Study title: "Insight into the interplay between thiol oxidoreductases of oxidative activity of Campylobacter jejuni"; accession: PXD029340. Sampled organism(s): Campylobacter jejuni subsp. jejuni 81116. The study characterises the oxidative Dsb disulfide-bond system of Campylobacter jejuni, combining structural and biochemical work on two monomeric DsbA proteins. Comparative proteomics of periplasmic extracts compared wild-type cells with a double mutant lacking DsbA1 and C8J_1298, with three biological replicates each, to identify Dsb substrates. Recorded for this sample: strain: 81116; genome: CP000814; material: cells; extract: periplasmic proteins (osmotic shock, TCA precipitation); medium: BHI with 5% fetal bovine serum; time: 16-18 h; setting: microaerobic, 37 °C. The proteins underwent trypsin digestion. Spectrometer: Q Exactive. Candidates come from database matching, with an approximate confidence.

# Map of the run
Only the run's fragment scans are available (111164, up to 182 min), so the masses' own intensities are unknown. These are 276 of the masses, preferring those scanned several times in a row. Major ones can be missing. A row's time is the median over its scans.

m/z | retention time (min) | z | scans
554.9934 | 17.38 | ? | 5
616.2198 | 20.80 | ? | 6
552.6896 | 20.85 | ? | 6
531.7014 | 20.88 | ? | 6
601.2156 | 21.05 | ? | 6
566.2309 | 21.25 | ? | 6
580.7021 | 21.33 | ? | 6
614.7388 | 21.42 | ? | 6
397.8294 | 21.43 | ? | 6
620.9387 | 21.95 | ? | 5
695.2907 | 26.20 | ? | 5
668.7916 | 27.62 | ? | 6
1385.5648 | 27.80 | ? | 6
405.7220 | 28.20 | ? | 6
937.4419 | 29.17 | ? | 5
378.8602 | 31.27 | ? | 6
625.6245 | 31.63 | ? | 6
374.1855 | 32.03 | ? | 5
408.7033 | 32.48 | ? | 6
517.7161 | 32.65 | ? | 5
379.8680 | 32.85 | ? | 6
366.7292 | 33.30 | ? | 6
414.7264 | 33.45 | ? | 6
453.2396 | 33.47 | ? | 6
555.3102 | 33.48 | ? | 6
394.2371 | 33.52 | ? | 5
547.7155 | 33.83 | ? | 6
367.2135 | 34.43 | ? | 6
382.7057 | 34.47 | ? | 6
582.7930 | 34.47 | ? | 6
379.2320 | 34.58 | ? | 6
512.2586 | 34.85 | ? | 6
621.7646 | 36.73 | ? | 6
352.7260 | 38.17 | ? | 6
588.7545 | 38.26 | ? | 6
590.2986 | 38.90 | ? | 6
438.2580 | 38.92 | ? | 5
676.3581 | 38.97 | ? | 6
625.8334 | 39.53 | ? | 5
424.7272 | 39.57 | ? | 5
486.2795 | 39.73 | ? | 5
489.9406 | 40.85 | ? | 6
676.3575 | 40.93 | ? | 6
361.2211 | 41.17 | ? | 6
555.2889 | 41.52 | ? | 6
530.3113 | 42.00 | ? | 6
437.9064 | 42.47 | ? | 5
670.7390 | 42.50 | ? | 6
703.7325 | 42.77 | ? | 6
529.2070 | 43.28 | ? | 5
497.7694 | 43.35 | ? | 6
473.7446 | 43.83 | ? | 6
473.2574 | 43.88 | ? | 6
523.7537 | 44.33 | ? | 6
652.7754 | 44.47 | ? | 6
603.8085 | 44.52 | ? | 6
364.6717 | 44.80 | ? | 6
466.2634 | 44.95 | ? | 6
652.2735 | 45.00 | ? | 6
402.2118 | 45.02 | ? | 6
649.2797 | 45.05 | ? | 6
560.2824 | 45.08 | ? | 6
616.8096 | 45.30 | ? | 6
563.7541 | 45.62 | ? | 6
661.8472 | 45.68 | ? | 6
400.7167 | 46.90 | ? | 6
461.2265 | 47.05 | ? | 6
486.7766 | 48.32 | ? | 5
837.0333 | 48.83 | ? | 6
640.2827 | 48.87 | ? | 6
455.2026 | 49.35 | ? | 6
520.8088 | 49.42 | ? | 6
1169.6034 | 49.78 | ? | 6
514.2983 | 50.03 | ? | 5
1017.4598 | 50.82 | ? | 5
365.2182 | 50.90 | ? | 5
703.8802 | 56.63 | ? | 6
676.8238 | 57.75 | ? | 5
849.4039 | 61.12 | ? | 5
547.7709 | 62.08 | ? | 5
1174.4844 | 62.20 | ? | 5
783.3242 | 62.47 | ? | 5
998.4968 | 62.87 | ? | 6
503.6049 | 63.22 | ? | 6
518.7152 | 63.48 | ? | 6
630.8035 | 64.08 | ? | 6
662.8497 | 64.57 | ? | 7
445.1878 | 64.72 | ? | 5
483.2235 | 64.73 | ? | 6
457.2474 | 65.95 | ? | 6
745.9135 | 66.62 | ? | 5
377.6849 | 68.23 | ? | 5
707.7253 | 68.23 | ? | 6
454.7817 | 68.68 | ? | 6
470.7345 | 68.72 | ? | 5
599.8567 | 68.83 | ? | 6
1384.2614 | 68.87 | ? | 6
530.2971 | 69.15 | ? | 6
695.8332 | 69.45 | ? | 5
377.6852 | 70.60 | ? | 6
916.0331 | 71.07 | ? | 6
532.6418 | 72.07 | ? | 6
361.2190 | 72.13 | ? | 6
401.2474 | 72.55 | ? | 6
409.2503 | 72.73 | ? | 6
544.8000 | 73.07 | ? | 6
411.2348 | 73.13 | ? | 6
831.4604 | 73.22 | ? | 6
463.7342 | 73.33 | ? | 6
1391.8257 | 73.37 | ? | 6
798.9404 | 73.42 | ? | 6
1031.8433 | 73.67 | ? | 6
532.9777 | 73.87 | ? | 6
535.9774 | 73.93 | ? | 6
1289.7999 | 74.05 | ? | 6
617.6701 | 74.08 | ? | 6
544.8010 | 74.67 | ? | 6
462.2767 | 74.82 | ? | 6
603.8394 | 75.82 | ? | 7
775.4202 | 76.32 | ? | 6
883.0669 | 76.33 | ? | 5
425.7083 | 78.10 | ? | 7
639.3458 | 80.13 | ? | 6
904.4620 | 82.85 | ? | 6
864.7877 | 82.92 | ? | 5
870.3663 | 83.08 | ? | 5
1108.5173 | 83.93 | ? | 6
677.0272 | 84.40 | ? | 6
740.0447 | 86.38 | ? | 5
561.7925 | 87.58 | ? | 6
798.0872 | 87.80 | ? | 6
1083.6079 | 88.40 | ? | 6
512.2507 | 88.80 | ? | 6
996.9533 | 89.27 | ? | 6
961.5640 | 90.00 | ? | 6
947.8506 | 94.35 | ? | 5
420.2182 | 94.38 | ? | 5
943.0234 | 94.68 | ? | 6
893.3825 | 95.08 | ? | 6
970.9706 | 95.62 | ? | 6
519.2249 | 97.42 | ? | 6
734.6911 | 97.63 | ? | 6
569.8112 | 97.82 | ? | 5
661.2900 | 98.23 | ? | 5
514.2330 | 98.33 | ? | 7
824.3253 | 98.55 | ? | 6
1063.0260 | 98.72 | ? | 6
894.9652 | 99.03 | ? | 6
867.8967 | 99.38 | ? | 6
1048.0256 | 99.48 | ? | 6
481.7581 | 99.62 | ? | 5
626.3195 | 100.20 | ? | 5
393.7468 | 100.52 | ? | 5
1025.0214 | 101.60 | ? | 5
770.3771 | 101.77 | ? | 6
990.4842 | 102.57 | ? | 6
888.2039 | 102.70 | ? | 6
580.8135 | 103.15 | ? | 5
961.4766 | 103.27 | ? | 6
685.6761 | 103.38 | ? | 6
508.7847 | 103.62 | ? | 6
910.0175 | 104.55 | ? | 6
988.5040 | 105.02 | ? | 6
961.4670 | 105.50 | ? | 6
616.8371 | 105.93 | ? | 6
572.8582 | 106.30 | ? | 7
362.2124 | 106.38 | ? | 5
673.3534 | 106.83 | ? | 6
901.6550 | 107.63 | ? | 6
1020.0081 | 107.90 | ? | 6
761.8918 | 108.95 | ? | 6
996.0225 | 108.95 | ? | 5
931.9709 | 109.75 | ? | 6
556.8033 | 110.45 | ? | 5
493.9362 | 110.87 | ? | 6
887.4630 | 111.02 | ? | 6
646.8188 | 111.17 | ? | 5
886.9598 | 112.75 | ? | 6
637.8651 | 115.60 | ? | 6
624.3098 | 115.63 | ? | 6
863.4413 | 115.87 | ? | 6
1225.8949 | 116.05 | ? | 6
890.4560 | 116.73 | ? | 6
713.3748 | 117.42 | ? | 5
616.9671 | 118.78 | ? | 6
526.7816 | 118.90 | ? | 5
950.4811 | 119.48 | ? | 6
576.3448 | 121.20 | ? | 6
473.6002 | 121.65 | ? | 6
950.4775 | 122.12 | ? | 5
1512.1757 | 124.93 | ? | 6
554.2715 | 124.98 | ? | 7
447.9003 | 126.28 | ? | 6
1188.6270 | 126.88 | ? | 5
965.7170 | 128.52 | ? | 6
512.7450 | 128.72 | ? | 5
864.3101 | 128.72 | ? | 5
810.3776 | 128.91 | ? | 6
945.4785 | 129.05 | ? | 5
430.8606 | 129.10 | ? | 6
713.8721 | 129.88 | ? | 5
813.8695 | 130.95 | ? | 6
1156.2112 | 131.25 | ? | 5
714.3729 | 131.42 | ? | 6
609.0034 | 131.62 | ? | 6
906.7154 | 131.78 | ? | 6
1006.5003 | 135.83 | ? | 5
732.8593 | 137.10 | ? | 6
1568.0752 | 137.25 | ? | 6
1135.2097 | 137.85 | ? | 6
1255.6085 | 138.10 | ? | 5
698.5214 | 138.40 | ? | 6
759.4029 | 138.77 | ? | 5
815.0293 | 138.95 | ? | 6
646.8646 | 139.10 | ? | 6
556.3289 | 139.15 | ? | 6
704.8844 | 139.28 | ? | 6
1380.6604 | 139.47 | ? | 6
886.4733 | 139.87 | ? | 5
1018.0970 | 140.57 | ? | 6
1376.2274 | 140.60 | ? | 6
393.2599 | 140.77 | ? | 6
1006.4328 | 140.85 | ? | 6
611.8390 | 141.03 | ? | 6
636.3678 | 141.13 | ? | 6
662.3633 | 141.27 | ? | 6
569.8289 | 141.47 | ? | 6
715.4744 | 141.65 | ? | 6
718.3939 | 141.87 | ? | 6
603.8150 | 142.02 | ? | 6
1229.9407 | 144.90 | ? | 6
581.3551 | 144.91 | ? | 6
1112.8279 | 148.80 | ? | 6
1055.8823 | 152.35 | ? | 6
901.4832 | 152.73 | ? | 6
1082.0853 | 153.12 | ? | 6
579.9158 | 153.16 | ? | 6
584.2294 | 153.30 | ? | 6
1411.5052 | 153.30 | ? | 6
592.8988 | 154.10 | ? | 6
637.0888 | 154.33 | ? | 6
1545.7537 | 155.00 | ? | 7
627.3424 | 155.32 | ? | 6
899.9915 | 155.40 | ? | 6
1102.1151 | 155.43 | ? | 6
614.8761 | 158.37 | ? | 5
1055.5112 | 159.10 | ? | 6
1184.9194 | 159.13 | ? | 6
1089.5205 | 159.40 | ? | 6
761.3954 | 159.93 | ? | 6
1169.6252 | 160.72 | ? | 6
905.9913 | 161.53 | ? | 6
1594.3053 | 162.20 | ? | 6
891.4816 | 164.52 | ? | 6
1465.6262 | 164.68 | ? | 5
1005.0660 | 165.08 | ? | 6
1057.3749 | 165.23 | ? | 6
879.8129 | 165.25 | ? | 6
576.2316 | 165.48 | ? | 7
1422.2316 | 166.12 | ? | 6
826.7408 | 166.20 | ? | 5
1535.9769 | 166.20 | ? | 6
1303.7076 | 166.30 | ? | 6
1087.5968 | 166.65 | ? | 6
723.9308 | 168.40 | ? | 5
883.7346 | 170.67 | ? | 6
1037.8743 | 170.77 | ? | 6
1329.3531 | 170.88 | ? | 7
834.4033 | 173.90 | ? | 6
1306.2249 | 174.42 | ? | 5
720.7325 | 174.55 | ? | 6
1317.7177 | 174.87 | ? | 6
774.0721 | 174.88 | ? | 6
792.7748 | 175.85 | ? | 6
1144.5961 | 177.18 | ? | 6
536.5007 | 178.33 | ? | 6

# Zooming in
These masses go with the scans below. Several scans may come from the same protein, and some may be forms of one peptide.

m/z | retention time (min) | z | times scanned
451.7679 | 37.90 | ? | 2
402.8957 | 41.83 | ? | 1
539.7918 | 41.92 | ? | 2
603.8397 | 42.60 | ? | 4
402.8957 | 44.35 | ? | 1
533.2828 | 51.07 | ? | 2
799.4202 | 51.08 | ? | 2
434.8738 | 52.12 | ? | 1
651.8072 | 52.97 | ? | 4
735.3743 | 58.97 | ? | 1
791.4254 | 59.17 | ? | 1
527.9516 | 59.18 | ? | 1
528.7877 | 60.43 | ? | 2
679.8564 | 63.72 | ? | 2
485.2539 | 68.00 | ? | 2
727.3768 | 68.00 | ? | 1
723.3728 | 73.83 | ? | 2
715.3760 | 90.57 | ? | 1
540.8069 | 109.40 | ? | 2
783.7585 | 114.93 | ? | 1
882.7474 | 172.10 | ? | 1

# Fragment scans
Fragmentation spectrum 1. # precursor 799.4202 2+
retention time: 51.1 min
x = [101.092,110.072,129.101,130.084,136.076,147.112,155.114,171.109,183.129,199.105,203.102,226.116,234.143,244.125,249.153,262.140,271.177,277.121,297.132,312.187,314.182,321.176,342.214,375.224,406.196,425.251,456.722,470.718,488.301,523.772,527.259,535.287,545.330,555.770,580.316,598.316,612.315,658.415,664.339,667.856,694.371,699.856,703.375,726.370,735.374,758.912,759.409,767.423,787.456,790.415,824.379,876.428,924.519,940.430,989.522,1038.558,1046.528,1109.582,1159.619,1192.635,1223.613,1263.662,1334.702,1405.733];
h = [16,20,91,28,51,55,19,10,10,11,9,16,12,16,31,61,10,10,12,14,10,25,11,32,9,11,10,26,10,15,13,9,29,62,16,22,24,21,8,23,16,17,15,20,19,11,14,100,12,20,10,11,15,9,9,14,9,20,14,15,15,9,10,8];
Ranking:
#1 KAAAM(ox)ANHELGLLDK	0.99
From: Aspartate ammonia-lyase (aspA, A0A5T2CP69)
Matched peaks: 767.423 precursor-64^2+, 129.101 y1-18, 555.770 b11^2+, 262.140 y2, 147.112 y1, 375.224 y3, 545.330 y5, 130.084 y1-17, 470.718 b9^2+, 612.315 b12^2+, 667.856 y13-64^2+, 658.415 y6, 110.072 Imm-H, 726.370 b14^2+, 790.415 precursor-18^2+, 735.374 y14^2+, 699.856 y13^2+, 703.375 y14-64^2+, 1192.635 y11-64, 924.519 y8, 1223.613 b12, 1159.619 b12-64, 1038.558 y9, 527.259 b10^2+, 787.456 y7, 425.251 b5-64, 342.214 b4, 876.428 b9-64, 271.177 b3, 1334.702 y13-64, 406.196 b8^2+, 989.522 b10-64, 1263.662 y12-64, 940.430 b9, 664.339 y12^2+

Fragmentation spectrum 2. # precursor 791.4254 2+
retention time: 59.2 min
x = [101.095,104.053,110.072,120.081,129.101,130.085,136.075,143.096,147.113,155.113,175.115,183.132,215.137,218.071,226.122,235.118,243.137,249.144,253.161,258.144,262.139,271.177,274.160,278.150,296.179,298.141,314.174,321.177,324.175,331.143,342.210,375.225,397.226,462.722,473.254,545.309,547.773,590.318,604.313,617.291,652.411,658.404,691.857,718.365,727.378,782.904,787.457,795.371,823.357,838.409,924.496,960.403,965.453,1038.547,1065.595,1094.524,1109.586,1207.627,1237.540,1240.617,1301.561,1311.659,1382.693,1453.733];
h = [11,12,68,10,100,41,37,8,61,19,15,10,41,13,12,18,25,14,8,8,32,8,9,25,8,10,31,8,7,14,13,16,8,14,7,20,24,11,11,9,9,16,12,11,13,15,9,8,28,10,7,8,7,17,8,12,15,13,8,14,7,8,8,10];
Relative to scan 1, the neutral mass is about 15.99 Da lighter. Recurring here: scan 1's b3, b4, y1, y2, y3, y6, y7 and y9. Moved by the same mass, divided by the ion's charge: that scan's b9^2+ to 462.722, b11^2+ to 547.773, b12 to 1207.627, b12^2+ to 604.313, b14^2+ to 718.365.
Ranking:
#1 KAAAMANHELGLLDK	0.99
From: Aspartate ammonia-lyase (aspA, A0A5T2CP69)
Matched peaks: 129.101 y1-18, 110.072 Imm-H, 147.113 y1, 130.085 y1-17, 262.139 y2, 547.773 b11^2+, 1038.547 y9, 375.225 y3, 658.404 y6, 782.904 precursor-17^2+, 1109.586 y10, 1240.617 y11, 462.722 b9^2+, 342.210 b4, 1207.627 b12, 727.378 y14^2+, 1094.524 b11, 104.053 Imm-M, 691.857 y13^2+, 604.313 b12^2+, 718.365 b14^2+, 1453.733 y14, 787.457 y7, 271.177 b3, 1311.659 y12, 253.161 b3-18, 1382.693 y13, 473.254 b5

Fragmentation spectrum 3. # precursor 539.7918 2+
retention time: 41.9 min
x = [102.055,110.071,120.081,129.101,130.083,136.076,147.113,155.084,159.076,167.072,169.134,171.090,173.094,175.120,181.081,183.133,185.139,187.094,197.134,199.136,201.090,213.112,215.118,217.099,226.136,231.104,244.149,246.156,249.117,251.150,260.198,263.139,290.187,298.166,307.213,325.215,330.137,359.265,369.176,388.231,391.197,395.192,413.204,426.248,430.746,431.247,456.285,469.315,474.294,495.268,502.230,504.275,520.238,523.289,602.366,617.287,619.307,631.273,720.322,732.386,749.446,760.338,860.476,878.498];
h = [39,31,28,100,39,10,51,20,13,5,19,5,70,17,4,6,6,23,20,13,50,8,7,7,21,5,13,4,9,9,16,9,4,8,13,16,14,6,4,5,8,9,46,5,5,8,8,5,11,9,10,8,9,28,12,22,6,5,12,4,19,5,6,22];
Ranking:
#1 AEEFKDVLK	0.99
From: Aspartate ammonia-lyase (aspA, A0A5T2CP69)
Matched peaks: 129.101 y1-18, 173.094 a2, 147.113 y1, 201.090 b2, 102.055 Imm-E, 120.081 Imm-F, 878.498 y7, 749.446 y6, 260.198 y2, 720.322 b6, 474.294 y4, 495.268 y8-18^2+, 520.238 int EFKD, 391.197 int FKD, 431.247 y7-17^2+, 504.275 y8^2+, 456.285 y4-18, 359.265 y3, 430.746 y7-18^2+

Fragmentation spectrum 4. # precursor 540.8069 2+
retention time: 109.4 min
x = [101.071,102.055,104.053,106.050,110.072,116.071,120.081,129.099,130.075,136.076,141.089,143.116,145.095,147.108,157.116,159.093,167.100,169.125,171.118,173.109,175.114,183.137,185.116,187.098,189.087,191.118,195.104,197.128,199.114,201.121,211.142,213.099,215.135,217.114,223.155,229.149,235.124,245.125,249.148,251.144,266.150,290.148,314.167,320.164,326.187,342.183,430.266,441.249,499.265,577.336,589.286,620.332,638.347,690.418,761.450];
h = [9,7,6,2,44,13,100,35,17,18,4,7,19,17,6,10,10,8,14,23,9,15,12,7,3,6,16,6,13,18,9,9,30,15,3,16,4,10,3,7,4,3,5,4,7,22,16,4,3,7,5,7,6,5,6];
Ranking:
#1 TAFAIFPSVK	0.90
From: FAD-binding protein (BGG17_03505, A0A5Z1IBS2)
Matched peaks: 120.081 Imm-F, 145.095 a2, 430.266 y4, 577.336 y5, 761.450 y7, 690.418 y6, 320.164 b3, 290.148 int AFA

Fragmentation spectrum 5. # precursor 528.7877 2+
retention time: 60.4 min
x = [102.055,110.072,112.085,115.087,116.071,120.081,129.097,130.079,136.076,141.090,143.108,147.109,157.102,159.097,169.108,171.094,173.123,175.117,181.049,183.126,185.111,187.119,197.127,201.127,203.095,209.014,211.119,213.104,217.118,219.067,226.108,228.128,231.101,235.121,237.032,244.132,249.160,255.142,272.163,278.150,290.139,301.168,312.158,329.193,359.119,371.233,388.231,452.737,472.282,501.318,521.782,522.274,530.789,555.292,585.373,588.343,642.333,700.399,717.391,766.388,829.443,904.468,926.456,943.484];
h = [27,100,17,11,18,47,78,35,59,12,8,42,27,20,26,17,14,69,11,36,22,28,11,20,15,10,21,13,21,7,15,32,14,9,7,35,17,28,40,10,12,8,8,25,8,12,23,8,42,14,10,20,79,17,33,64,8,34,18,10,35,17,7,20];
Ranking:
#1 LNEDITVPR	0.99
From: FAD-binding protein (BGG17_03505, A0A5Z1IBS2)
Matched peaks: 175.117 y1, 472.282 y4, 829.443 y7, 700.399 y6, 585.373 y5, 255.142 y2-17, 102.055 Imm-E, 943.484 y8, 112.085 Imm-R-17, 926.456 y8-17

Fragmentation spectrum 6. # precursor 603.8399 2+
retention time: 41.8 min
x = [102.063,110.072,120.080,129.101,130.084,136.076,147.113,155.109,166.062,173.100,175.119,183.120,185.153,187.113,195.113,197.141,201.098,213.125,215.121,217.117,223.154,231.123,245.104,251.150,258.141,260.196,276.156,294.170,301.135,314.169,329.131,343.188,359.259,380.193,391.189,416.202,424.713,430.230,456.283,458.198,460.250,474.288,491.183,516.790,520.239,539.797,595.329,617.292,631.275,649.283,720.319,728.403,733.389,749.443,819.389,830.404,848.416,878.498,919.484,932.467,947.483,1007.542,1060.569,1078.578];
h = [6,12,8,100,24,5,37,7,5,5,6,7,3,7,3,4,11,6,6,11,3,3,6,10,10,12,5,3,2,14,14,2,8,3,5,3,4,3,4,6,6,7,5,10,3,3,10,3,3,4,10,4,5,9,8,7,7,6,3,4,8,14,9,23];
Against scan 3, this peptide measures about 128.10 Da heavier. Recurring here: that scan's y1, y2, y4 and y7. Shifted by that mass: scan 3's b6 to 848.416 (b7 here).
Ranking:
#1 KAEEFKDVLK	0.99
From: Aspartate ammonia-lyase (aspA, A0A5T2CP69)
Matched peaks: 129.101 y1-18, 147.113 y1, 130.084 y1-17, 1078.578 y9, 1007.542 y8, 260.196 y2, 595.329 precursor-17^2+, 1060.569 b9, 120.080 Imm-F, 947.483 b8, 474.288 y4, 848.416 b7, 830.404 b7-18, 878.498 y7, 733.389 b6, 424.713 b7^2+, 456.283 y4-18, 539.797 y9^2+, 919.484 a8, 520.239 int EFKD, 416.202 b7-17^2+

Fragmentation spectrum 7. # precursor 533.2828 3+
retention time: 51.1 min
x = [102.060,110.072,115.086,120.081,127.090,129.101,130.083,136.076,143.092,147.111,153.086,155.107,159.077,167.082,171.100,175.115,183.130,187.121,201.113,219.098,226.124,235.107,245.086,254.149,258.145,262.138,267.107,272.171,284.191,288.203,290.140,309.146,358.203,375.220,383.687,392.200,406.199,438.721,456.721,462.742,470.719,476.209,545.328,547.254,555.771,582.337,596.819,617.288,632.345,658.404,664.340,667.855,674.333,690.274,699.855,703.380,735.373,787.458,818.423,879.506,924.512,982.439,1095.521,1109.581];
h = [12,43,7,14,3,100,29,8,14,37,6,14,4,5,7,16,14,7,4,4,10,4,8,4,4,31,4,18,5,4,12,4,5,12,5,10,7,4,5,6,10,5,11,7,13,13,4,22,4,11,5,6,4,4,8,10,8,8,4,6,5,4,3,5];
Same neutral mass as scan 1, in a different charge state and at about the same time. The peaks in common include scan 1's y3, y5, y6, y7, y8, y12^2+, y13^2+ and y14^2+.
Ranking:
#1 KAAAM(ox)ANHELGLLDK	0.99
From: Aspartate ammonia-lyase (aspA, A0A5T2CP69)
Matched peaks: 129.101 y1-18, 110.072 Imm-H, 147.111 y1, 262.138 y2, 555.771 b11^2+, 375.220 y3, 658.404 y6, 545.328 y5, 470.719 b9^2+, 735.373 y14^2+, 787.458 y7, 699.855 y13^2+, 406.199 b8^2+, 547.254 b11-17^2+, 667.855 y13-64^2+, 358.203 y3-17, 1109.581 y10, 664.340 y12^2+, 924.512 y8, 674.333 b7, 254.149 b3-17

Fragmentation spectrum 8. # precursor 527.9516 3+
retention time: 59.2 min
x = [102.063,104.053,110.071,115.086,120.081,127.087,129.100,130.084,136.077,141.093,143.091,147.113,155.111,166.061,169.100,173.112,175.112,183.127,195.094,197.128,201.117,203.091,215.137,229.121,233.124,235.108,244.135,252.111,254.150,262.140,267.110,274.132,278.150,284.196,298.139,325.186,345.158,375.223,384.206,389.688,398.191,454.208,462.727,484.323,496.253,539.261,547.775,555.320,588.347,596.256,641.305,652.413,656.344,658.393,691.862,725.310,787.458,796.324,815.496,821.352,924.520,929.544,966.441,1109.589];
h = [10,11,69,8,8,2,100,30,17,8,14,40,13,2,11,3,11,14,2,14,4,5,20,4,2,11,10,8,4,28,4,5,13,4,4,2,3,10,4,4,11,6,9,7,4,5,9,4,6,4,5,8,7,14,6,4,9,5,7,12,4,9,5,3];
Same neutral mass as scan 2, in a different charge state and at about the same time. Shared peaks include that scan's b9^2+, b11^2+, y1, y2, y3, y7, y10 and y13^2+.
Ranking:
#1 KAAAMANHELGLLDK	0.99
From: Aspartate ammonia-lyase (aspA, A0A5T2CP69)
Matched peaks: 110.071 Imm-H, 147.113 y1, 130.084 y1-17, 262.140 y2, 104.053 Imm-M, 375.223 y3, 547.775 b11^2+, 462.727 b9^2+, 787.458 y7, 656.344 y12^2+, 691.862 y13^2+, 454.208 b9-17^2+, 641.305 b7-17, 539.261 b11-17^2+, 924.520 y8, 389.688 b8-17^2+, 284.196 int LGL, 254.150 b3-17, 345.158 int AAAM, 1109.589 y10, 325.186 b4-17, 127.087 b3-18^2+

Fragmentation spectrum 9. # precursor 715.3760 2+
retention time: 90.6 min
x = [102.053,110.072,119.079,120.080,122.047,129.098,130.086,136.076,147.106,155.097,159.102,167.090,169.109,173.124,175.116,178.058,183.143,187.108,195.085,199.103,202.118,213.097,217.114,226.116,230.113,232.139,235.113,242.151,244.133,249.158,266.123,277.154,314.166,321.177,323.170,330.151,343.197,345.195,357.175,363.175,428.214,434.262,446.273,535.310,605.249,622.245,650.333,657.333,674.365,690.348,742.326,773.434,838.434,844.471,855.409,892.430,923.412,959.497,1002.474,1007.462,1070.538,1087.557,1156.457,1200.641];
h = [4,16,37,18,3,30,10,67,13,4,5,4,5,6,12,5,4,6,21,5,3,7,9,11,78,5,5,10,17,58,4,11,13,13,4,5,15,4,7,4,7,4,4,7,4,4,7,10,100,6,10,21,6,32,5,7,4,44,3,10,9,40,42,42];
Ranking:
#1 TQLQDAVPMTLGR	0.99
From: Aspartate ammonia-lyase (aspA, A0A5T2CP69)
Matched peaks: 674.365 y6, 230.113 b2, 959.497 y9, 1200.641 y11, 1087.557 y10, 844.471 y8, 773.434 y7, 343.197 b3, 175.116 y1, 242.151 int QL, 657.333 y6-17, 1070.538 y10-17, 428.214 int LQDA, 357.175 int LQD, 232.139 y2, 446.273 y4, 202.118 a2

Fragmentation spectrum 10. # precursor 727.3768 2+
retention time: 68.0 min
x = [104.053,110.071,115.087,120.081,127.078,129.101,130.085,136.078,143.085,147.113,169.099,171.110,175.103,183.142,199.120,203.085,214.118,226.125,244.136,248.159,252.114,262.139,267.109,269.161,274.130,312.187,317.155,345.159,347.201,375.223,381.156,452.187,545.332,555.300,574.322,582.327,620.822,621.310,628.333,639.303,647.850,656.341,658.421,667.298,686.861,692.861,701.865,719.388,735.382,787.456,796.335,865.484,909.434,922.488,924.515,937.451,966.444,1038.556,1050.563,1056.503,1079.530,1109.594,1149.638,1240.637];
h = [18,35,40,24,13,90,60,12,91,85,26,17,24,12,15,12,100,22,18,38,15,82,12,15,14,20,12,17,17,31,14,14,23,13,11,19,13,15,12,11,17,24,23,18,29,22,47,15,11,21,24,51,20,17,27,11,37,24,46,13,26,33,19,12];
Against scan 8, the neutral mass is about 128.09 Da lighter. Recurring here: that scan's y1, y2, y3, y7, y8, y10 and y12^2+.
Ranking:
#1 AAAMANHELGLLDK	0.99
From: Aspartate ammonia-lyase (aspA, A0A5T2CP69)
Matched peaks: 214.118 b3, 129.101 y1-18, 147.113 y1, 262.139 y2, 130.085 y1-17, 115.087 a2, 966.444 b10, 110.071 Imm-H, 1109.594 y10, 375.223 y3, 924.515 y8, 1079.530 b11, 656.341 y12^2+, 1038.556 y9, 796.335 b8, 545.332 y5, 787.456 y7, 667.298 b7, 104.053 Imm-M, 345.159 b4, 452.187 int ANHE, 620.822 y11^2+, 555.300 y10^2+, 203.085 int AM, 267.109 int HE, 1240.637 y11, 639.303 a7

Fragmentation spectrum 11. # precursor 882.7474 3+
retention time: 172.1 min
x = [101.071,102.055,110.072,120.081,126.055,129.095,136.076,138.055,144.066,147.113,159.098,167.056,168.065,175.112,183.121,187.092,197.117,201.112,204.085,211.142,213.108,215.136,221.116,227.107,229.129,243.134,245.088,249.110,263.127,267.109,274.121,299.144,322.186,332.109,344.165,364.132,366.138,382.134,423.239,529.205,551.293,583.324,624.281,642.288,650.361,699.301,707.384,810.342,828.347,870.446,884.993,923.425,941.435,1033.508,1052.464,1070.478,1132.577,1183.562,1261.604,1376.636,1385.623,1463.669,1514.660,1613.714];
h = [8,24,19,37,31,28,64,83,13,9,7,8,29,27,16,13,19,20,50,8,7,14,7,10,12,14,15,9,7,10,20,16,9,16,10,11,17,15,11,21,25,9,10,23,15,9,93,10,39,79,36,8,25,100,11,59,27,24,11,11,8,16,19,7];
Ranking:
#1 EHDFIGELEISDEVYYGVQTFR	0.99
From: Aspartate ammonia-lyase (aspA, A0A5T2CP69)
Matched peaks: 1033.508 y8, 707.384 y6, 870.446 y7, 136.076 Imm-Y, 1070.478 b9, 828.347 b7, 120.081 Imm-F, 1132.577 y9, 551.293 y4, 941.435 b8, 102.055 a1, 1183.562 b10, 642.288 b5, 529.205 b4, 1514.660 b13, 110.072 Imm-H, 332.109 int SDE, 1463.669 y12, 382.134 b3, 650.361 y5, 243.134 int EL, 423.239 y3, 1376.636 y11, 1261.604 y10, 1052.464 b9-18, 810.342 b7-18, 267.109 b2, 624.281 b5-18, 699.301 b6, 322.186 y2, 1385.623 b12, 101.071 Imm-Q, 923.425 b8-18, 1613.714 b14

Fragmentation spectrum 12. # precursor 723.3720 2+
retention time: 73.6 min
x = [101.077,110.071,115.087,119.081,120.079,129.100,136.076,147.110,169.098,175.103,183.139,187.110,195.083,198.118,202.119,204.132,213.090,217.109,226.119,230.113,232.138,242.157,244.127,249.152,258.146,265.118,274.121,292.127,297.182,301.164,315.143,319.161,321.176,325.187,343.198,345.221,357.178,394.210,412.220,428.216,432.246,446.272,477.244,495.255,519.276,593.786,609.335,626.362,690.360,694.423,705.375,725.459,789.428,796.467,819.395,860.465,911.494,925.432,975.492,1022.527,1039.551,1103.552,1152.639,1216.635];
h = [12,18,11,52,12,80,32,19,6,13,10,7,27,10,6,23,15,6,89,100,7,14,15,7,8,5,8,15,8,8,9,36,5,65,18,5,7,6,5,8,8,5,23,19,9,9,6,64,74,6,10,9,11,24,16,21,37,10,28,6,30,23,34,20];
Compared with scan 9, the neutral mass is about 15.99 Da heavier. Recurring here: scan 9's b2, b3, y2 and y4. Moved by the same mass: that scan's y6 to 690.360, y7 to 789.428, y8 to 860.465, y9 to 975.492, y10 to 1103.552.
Ranking:
#1 TQLQDAVPM(ox)TLGR	0.99
From: Aspartate ammonia-lyase (aspA, A0A5T2CP69)
Matched peaks: 230.113 b2, 690.360 y6, 325.187 b3-18, 626.362 y6-64, 911.494 y9-64, 1152.639 y11-64, 1039.551 y10-64, 975.492 y9, 796.467 y8-64, 1103.552 y10, 860.465 y8, 1216.635 y11, 343.198 b3, 789.428 y7, 428.216 int LQDA, 232.138 y2, 357.178 int LQD, 202.119 a2, 446.272 y4, 345.221 y3

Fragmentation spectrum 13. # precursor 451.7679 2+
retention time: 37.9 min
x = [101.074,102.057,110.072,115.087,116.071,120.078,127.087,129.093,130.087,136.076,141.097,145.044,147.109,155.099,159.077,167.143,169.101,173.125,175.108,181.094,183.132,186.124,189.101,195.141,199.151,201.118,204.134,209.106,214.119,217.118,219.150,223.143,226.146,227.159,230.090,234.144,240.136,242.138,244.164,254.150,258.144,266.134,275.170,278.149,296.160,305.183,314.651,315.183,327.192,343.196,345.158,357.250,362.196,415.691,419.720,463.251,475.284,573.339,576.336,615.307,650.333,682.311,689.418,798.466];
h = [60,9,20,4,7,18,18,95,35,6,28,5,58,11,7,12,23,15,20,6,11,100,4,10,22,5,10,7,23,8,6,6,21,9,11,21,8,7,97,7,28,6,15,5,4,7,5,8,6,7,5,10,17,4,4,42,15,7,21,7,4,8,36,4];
Ranking:
#1 NVLITGASK	0.99
From: 3-oxoacyl-[acyl-carrier-protein] reductase (DVI03_01355, A0AAD2QWI4)
Matched peaks: 186.124 a2, 463.251 y5, 689.418 y7, 130.087 y1-17, 214.119 b2, 576.336 y6, 234.144 y2, 217.118 y2-17, 305.183 y3, 343.196 int ITGA

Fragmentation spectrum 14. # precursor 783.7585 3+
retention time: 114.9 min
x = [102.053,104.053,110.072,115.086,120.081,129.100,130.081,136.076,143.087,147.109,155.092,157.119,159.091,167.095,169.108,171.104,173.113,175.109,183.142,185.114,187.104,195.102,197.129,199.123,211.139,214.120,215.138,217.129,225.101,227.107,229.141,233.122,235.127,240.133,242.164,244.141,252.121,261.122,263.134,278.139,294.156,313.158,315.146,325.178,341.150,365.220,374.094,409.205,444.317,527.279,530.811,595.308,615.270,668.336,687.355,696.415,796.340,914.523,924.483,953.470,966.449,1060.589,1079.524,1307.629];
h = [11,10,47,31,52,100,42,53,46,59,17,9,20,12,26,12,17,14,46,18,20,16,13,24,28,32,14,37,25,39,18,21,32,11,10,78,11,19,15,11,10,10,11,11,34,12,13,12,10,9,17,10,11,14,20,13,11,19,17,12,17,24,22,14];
Compared with scan 10, this peptide measures about 895.51 Da heavier. Shared peaks include that scan's b3, b8, b10 and b11.
Ranking:
#1 AAAMANHELGLLDKNIQDAIIK	0.90
From: Aspartate ammonia-lyase (aspA, A0A5T2CP69)
Matched peaks: 129.100 y1-18, 110.072 Imm-H, 214.120 b3, 115.086 a2, 1079.524 b11, 914.523 y8, 966.449 b10, 1307.629 b13, 953.470 b18^2+, 796.340 b8, 102.053 Imm-E, 444.317 y4, 104.053 Imm-M

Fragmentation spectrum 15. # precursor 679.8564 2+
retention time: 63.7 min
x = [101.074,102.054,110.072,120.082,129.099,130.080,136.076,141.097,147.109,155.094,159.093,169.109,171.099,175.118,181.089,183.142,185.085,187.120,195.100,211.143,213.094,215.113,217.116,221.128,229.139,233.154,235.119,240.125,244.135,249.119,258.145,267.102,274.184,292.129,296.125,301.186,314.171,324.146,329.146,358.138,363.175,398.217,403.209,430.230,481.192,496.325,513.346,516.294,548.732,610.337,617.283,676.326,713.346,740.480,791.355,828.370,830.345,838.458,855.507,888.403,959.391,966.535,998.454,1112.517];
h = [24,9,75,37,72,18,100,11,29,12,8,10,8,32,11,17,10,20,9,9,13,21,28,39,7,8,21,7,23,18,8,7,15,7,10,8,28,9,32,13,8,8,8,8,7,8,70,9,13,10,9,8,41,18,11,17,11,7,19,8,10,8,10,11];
Ranking:
#1 (pyro)-QTYQDNIPLKR	0.90
From: 3-oxoacyl-[acyl-carrier-protein] reductase (DVI03_01355, A0AAD2QWI4)
Matched peaks: 136.076 Imm-Y, 513.346 y4, 175.118 y1, 855.507 y7, 740.480 y6, 358.138 b3-18, 496.325 y4-17, 966.535 y8-17

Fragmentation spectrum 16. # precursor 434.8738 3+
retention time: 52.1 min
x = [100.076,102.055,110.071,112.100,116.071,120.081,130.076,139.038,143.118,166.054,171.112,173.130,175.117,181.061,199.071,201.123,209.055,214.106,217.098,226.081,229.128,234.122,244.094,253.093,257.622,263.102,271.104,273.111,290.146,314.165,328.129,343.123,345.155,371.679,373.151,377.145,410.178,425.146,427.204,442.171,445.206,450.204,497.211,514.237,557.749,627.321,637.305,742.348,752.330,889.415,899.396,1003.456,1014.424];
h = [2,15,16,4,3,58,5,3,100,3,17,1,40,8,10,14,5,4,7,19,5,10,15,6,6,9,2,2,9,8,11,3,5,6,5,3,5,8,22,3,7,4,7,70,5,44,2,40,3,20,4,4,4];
Ranking:
#1 AVENFDISHDR	0.99
From: Aspartate ammonia-lyase (aspA, A0A5T2CP69)
Matched peaks: 143.118 a2, 514.237 y4, 120.081 Imm-F, 627.321 y5, 175.117 y1, 742.348 y6, 427.204 y3, 889.415 y7, 226.081 int EN-18, 171.112 b2, 110.071 Imm-H, 244.094 int EN, 102.055 Imm-E, 201.123 int IS, 290.146 y2, 263.102 int FD, 314.165 y5^2+, 497.211 y4-17, 445.206 y7^2+, 257.622 y4^2+, 253.093 int HD, 371.679 y6^2+, 410.178 y3-17, 557.749 y9-18^2+, 1003.456 y8, 214.106 y3^2+, 377.145 int NFD, 173.130 int IS-28

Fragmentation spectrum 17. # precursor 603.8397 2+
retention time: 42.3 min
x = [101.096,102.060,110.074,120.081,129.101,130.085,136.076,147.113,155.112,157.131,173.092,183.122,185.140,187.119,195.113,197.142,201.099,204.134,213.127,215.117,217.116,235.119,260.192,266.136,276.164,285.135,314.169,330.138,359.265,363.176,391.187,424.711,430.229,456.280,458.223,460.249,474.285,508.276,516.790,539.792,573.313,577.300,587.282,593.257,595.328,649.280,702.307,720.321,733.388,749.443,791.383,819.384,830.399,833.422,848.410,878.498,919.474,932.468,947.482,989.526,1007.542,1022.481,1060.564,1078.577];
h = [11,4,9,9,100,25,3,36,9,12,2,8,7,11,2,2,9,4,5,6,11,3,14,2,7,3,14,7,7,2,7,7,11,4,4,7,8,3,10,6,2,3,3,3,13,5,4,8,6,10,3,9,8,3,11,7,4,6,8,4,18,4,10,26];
The same precursor as scan 6. Recurring here: that scan's b7^2+, b8, b9, y1, y7, y8, y9 and y9^2+.
Ranking:
#1 KAEEFKDVLK	0.99
From: Aspartate ammonia-lyase (aspA, A0A5T2CP69)
Matched peaks: 129.101 y1-18, 147.113 y1, 1078.577 y9, 130.085 y1-17, 1007.542 y8, 595.328 precursor-17^2+, 848.410 b7, 430.229 a4, 1060.564 b9, 120.081 Imm-F, 947.482 b8, 830.399 b7-18, 359.265 y3, 878.498 y7, 424.711 b7^2+, 539.792 y9^2+, 733.388 b6, 458.223 b4, 989.526 y8-18, 456.280 y4-18, 587.282 b5-18

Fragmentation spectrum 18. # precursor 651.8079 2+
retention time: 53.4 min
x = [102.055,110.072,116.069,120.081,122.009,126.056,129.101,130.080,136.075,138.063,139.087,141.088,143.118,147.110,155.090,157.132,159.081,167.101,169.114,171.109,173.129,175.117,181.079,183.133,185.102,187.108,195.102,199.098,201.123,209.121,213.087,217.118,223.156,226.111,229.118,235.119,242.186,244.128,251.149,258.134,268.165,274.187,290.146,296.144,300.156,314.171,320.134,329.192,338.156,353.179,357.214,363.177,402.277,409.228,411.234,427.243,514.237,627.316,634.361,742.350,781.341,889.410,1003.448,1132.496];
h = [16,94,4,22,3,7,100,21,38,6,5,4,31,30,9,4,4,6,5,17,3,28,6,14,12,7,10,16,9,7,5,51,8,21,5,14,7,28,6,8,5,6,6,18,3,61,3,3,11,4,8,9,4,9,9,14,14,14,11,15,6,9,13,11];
Same neutral mass as scan 16, in a different charge state. Shared peaks include that scan's b2, y1, y2, y4, y5, y6, y7 and y8.
Ranking:
#1 AVENFDISHDR	0.99
From: Aspartate ammonia-lyase (aspA, A0A5T2CP69)
Matched peaks: 110.072 Imm-H, 143.118 a2, 175.117 y1, 120.081 Imm-F, 171.109 b2, 102.055 Imm-E, 742.350 y6, 627.316 y5, 514.237 y4, 1003.448 y8, 1132.496 y9, 889.410 y7, 290.146 y2, 300.156 b3

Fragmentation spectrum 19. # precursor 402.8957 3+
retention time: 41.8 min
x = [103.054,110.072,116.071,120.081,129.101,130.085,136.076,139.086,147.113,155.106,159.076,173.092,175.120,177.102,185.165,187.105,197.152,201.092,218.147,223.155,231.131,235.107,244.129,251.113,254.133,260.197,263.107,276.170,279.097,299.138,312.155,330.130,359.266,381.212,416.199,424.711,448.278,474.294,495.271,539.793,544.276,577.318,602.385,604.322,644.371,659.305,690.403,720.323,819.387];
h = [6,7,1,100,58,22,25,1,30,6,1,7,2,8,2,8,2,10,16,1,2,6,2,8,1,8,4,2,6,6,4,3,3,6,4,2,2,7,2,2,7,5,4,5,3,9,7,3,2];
Same neutral mass as scan 6, at another charge and at about the same time. Recurring here: that scan's b7^2+, y1, y2, y4 and y9^2+.
Ranking:
#1 KAEEFKDVLK	0.99
From: Aspartate ammonia-lyase (aspA, A0A5T2CP69)
Matched peaks: 120.081 Imm-F, 129.101 y1-18, 147.113 y1, 130.085 y1-17, 260.197 y2, 474.294 y4, 416.199 b7-17^2+, 602.385 y5, 312.155 b3-17, 330.130 int AEE, 359.266 y3, 424.711 b7^2+, 495.271 y8-18^2+, 539.793 y9^2+, 244.129 int KD, 276.170 int FK

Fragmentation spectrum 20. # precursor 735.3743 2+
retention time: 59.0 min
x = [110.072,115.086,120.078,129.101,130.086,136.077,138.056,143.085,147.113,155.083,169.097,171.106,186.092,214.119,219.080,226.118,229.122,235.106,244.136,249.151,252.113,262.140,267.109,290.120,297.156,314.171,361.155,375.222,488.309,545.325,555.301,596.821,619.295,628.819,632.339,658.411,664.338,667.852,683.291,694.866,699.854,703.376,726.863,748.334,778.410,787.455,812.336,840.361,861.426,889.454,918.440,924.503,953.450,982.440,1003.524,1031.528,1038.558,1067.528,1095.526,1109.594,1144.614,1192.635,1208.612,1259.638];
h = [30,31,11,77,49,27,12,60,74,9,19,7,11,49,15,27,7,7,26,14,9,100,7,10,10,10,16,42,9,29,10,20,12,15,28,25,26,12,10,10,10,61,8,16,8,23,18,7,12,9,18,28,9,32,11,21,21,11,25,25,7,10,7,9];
Compared with scan 10, the neutral mass is about 15.99 Da heavier. The peaks in common include that scan's y1, y2, y3, y5, y7, y9, y10 and y10^2+. Moved by the same mass: that scan's b4 to 361.155, b7 to 683.291, b8 to 812.336, b10 to 982.440, b11 to 1095.526.
Ranking:
#1 AAAM(ox)ANHELGLLDK	0.99
From: Aspartate ammonia-lyase (aspA, A0A5T2CP69)
Matched peaks: 262.140 y2, 129.101 y1-18, 147.113 y1, 703.376 precursor-64^2+, 130.086 y1-17, 214.119 b3, 375.222 y3, 982.440 b10, 115.086 a2, 110.072 Imm-H, 545.325 y5, 632.339 y12-64^2+, 664.338 y12^2+, 658.411 y6, 1095.526 b11, 1109.594 y10, 787.455 y7, 1038.558 y9, 1031.528 b11-64, 596.821 y11-64^2+, 918.440 b10-64, 812.336 b8, 361.155 b4, 748.334 b8-64, 219.080 int AM(ox), 628.819 y11^2+, 861.426 b9-64, 667.852 y13-64^2+, 619.295 b7-64, 1067.528 a11, 683.291 b7, 699.854 y13^2+, 1192.635 y11-64, 297.156 b4-64, 555.301 y10^2+, 1259.638 b13-64, 488.309 y4, 726.863 precursor-17^2+, 1208.612 b12, 1144.614 b12-64, 267.109 int HE

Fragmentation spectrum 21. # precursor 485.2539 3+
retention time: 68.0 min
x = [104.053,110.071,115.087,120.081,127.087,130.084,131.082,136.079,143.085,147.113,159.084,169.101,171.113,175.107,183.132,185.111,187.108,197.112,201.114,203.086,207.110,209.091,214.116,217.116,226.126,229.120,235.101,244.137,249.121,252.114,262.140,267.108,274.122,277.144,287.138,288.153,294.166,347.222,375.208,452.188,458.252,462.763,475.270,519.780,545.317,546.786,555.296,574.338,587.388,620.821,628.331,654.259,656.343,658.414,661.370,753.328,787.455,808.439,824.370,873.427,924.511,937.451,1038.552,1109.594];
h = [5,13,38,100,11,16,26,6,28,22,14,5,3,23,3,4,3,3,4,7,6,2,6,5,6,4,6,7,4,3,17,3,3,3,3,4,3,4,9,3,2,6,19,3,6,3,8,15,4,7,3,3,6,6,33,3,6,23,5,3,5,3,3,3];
The same neutral mass as scan 10, at another charge and at about the same time. The peaks in common include that scan's y2, y7, y8, y9, y10, y10^2+, y11^2+ and y12^2+.
Ranking:
#1 AAAMANHELGLLDK	0.99
From: Aspartate ammonia-lyase (aspA, A0A5T2CP69)
Matched peaks: 115.087 a2, 147.113 y1, 262.140 y2, 130.084 y1-17, 110.071 Imm-H, 555.296 y10^2+, 620.821 y11^2+, 787.455 y7, 214.116 b3, 656.343 y12^2+, 658.414 y6, 462.763 y8^2+, 104.053 Imm-M, 924.511 y8, 546.786 y10-17^2+, 519.780 y9^2+, 1038.552 y9, 452.188 int ANHE, 274.122 int AAM, 1109.594 y10

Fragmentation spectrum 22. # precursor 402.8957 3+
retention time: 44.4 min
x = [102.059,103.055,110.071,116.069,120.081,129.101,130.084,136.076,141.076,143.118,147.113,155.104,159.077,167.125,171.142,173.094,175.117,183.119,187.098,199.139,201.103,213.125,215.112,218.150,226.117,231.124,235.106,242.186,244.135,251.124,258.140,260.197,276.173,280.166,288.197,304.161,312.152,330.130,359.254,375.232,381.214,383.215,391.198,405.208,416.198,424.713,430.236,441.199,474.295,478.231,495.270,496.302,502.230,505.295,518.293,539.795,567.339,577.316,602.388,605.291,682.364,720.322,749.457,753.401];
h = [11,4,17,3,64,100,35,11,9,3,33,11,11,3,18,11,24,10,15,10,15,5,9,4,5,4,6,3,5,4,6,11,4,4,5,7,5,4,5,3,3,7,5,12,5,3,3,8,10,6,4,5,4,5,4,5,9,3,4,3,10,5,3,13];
The same precursor as scan 19, but 3 min later. Shared peaks include that scan's b7^2+, y1, y2, y4, y5 and y9^2+.
Ranking:
#1 KAEEFKDVLK	0.99
From: Aspartate ammonia-lyase (aspA, A0A5T2CP69)
Matched peaks: 129.101 y1-18, 120.081 Imm-F, 130.084 y1-17, 147.113 y1, 260.197 y2, 474.295 y4, 441.199 b4-17, 416.198 b7-17^2+, 391.198 int FKD, 312.152 b3-17, 539.795 y9^2+, 602.388 y5, 330.130 int AEE, 495.270 y8-18^2+, 375.232 y6^2+, 749.457 y6, 605.291 b5, 424.713 b7^2+, 242.186 y2-18

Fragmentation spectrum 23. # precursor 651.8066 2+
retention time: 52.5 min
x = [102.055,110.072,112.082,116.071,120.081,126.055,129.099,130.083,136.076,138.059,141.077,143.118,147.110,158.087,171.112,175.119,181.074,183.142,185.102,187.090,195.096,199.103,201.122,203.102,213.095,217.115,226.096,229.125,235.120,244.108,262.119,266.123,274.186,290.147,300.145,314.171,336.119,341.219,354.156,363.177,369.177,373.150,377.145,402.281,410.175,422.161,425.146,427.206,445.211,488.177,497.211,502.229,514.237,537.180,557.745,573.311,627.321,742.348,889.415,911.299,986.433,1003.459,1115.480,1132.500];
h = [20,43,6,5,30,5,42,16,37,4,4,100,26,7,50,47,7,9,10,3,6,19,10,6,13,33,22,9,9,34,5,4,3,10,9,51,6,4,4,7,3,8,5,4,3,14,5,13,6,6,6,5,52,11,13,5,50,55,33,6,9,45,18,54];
Same neutral mass as scan 16, at another charge and at about the same time. Shared peaks include that scan's y2, y3, y4, y5, y6, y7, y7^2+ and y8.
Ranking:
#1 AVENFDISHDR	0.99
From: Aspartate ammonia-lyase (aspA, A0A5T2CP69)
Matched peaks: 143.118 a2, 742.348 y6, 1132.500 y9, 514.237 y4, 627.321 y5, 171.112 b2, 175.119 y1, 1003.459 y8, 110.072 Imm-H, 889.415 y7, 120.081 Imm-F, 102.055 Imm-E, 1115.480 y9-17, 557.745 y9-18^2+, 427.206 y3, 201.122 int IS, 290.147 y2, 986.433 y8-17, 497.211 y4-17, 445.211 y7^2+, 262.119 int NF, 502.229 y8^2+, 377.145 int NFD, 410.175 y3-17

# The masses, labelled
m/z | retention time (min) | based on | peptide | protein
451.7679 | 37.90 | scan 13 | NVLITGASK | 3-oxoacyl-[acyl-carrier-protein] reductase (A0AAD2QWI4)
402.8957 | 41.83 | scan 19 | KAEEFKDVLK | aspA
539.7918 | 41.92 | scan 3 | AEEFKDVLK | aspA
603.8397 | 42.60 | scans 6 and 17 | KAEEFKDVLK | aspA
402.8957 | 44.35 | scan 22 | KAEEFKDVLK | aspA
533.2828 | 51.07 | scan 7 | KAAAM(ox)ANHELGLLDK | aspA
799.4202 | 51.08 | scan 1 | KAAAM(ox)ANHELGLLDK | aspA
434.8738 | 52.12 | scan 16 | AVENFDISHDR | aspA
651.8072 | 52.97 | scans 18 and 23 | AVENFDISHDR | aspA
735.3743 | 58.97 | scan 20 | AAAM(ox)ANHELGLLDK | aspA
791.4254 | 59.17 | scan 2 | KAAAMANHELGLLDK | aspA
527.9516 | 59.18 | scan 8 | KAAAMANHELGLLDK | aspA
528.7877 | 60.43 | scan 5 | LNEDITVPR | FAD-binding protein (A0A5Z1IBS2)
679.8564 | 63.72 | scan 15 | (pyro)-QTYQDNIPLKR | 3-oxoacyl-[acyl-carrier-protein] reductase (A0AAD2QWI4)
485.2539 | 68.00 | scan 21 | AAAMANHELGLLDK | aspA
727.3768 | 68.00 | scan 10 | AAAMANHELGLLDK | aspA
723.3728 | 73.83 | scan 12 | TQLQDAVPM(ox)TLGR | aspA
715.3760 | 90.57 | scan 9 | TQLQDAVPMTLGR | aspA
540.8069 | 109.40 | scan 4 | TAFAIFPSVK | FAD-binding protein (A0A5Z1IBS2)
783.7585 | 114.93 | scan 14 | AAAMANHELGLLDKNIQDAIIK | aspA
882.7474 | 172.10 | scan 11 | EHDFIGELEISDEVYYGVQTFR | aspA

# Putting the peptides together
- Scans 1, 2, 3, 6, 7, 8, 9, 10, 11, 12, 14, 16, 17, 18, 19, 20, 21, 22 and 23: 8 peptides of Aspartate ammonia-lyase (aspA, A0A5T2CP69). These scans cover residues 6-38, 54-76, 174-183 and 187-199 of its 468 residues.
- Scans 4 and 5: 2 peptides of FAD-binding protein (BGG17_03505, A0A5Z1IBS2). These scans cover residues 221-230 and 338-346 of its 460 residues.
- Scans 13 and 15: 2 peptides of 3-oxoacyl-[acyl-carrier-protein] reductase (DVI03_01355, A0AAD2QWI4). These scans cover residues 7-15 and 202-212 of its 247 residues.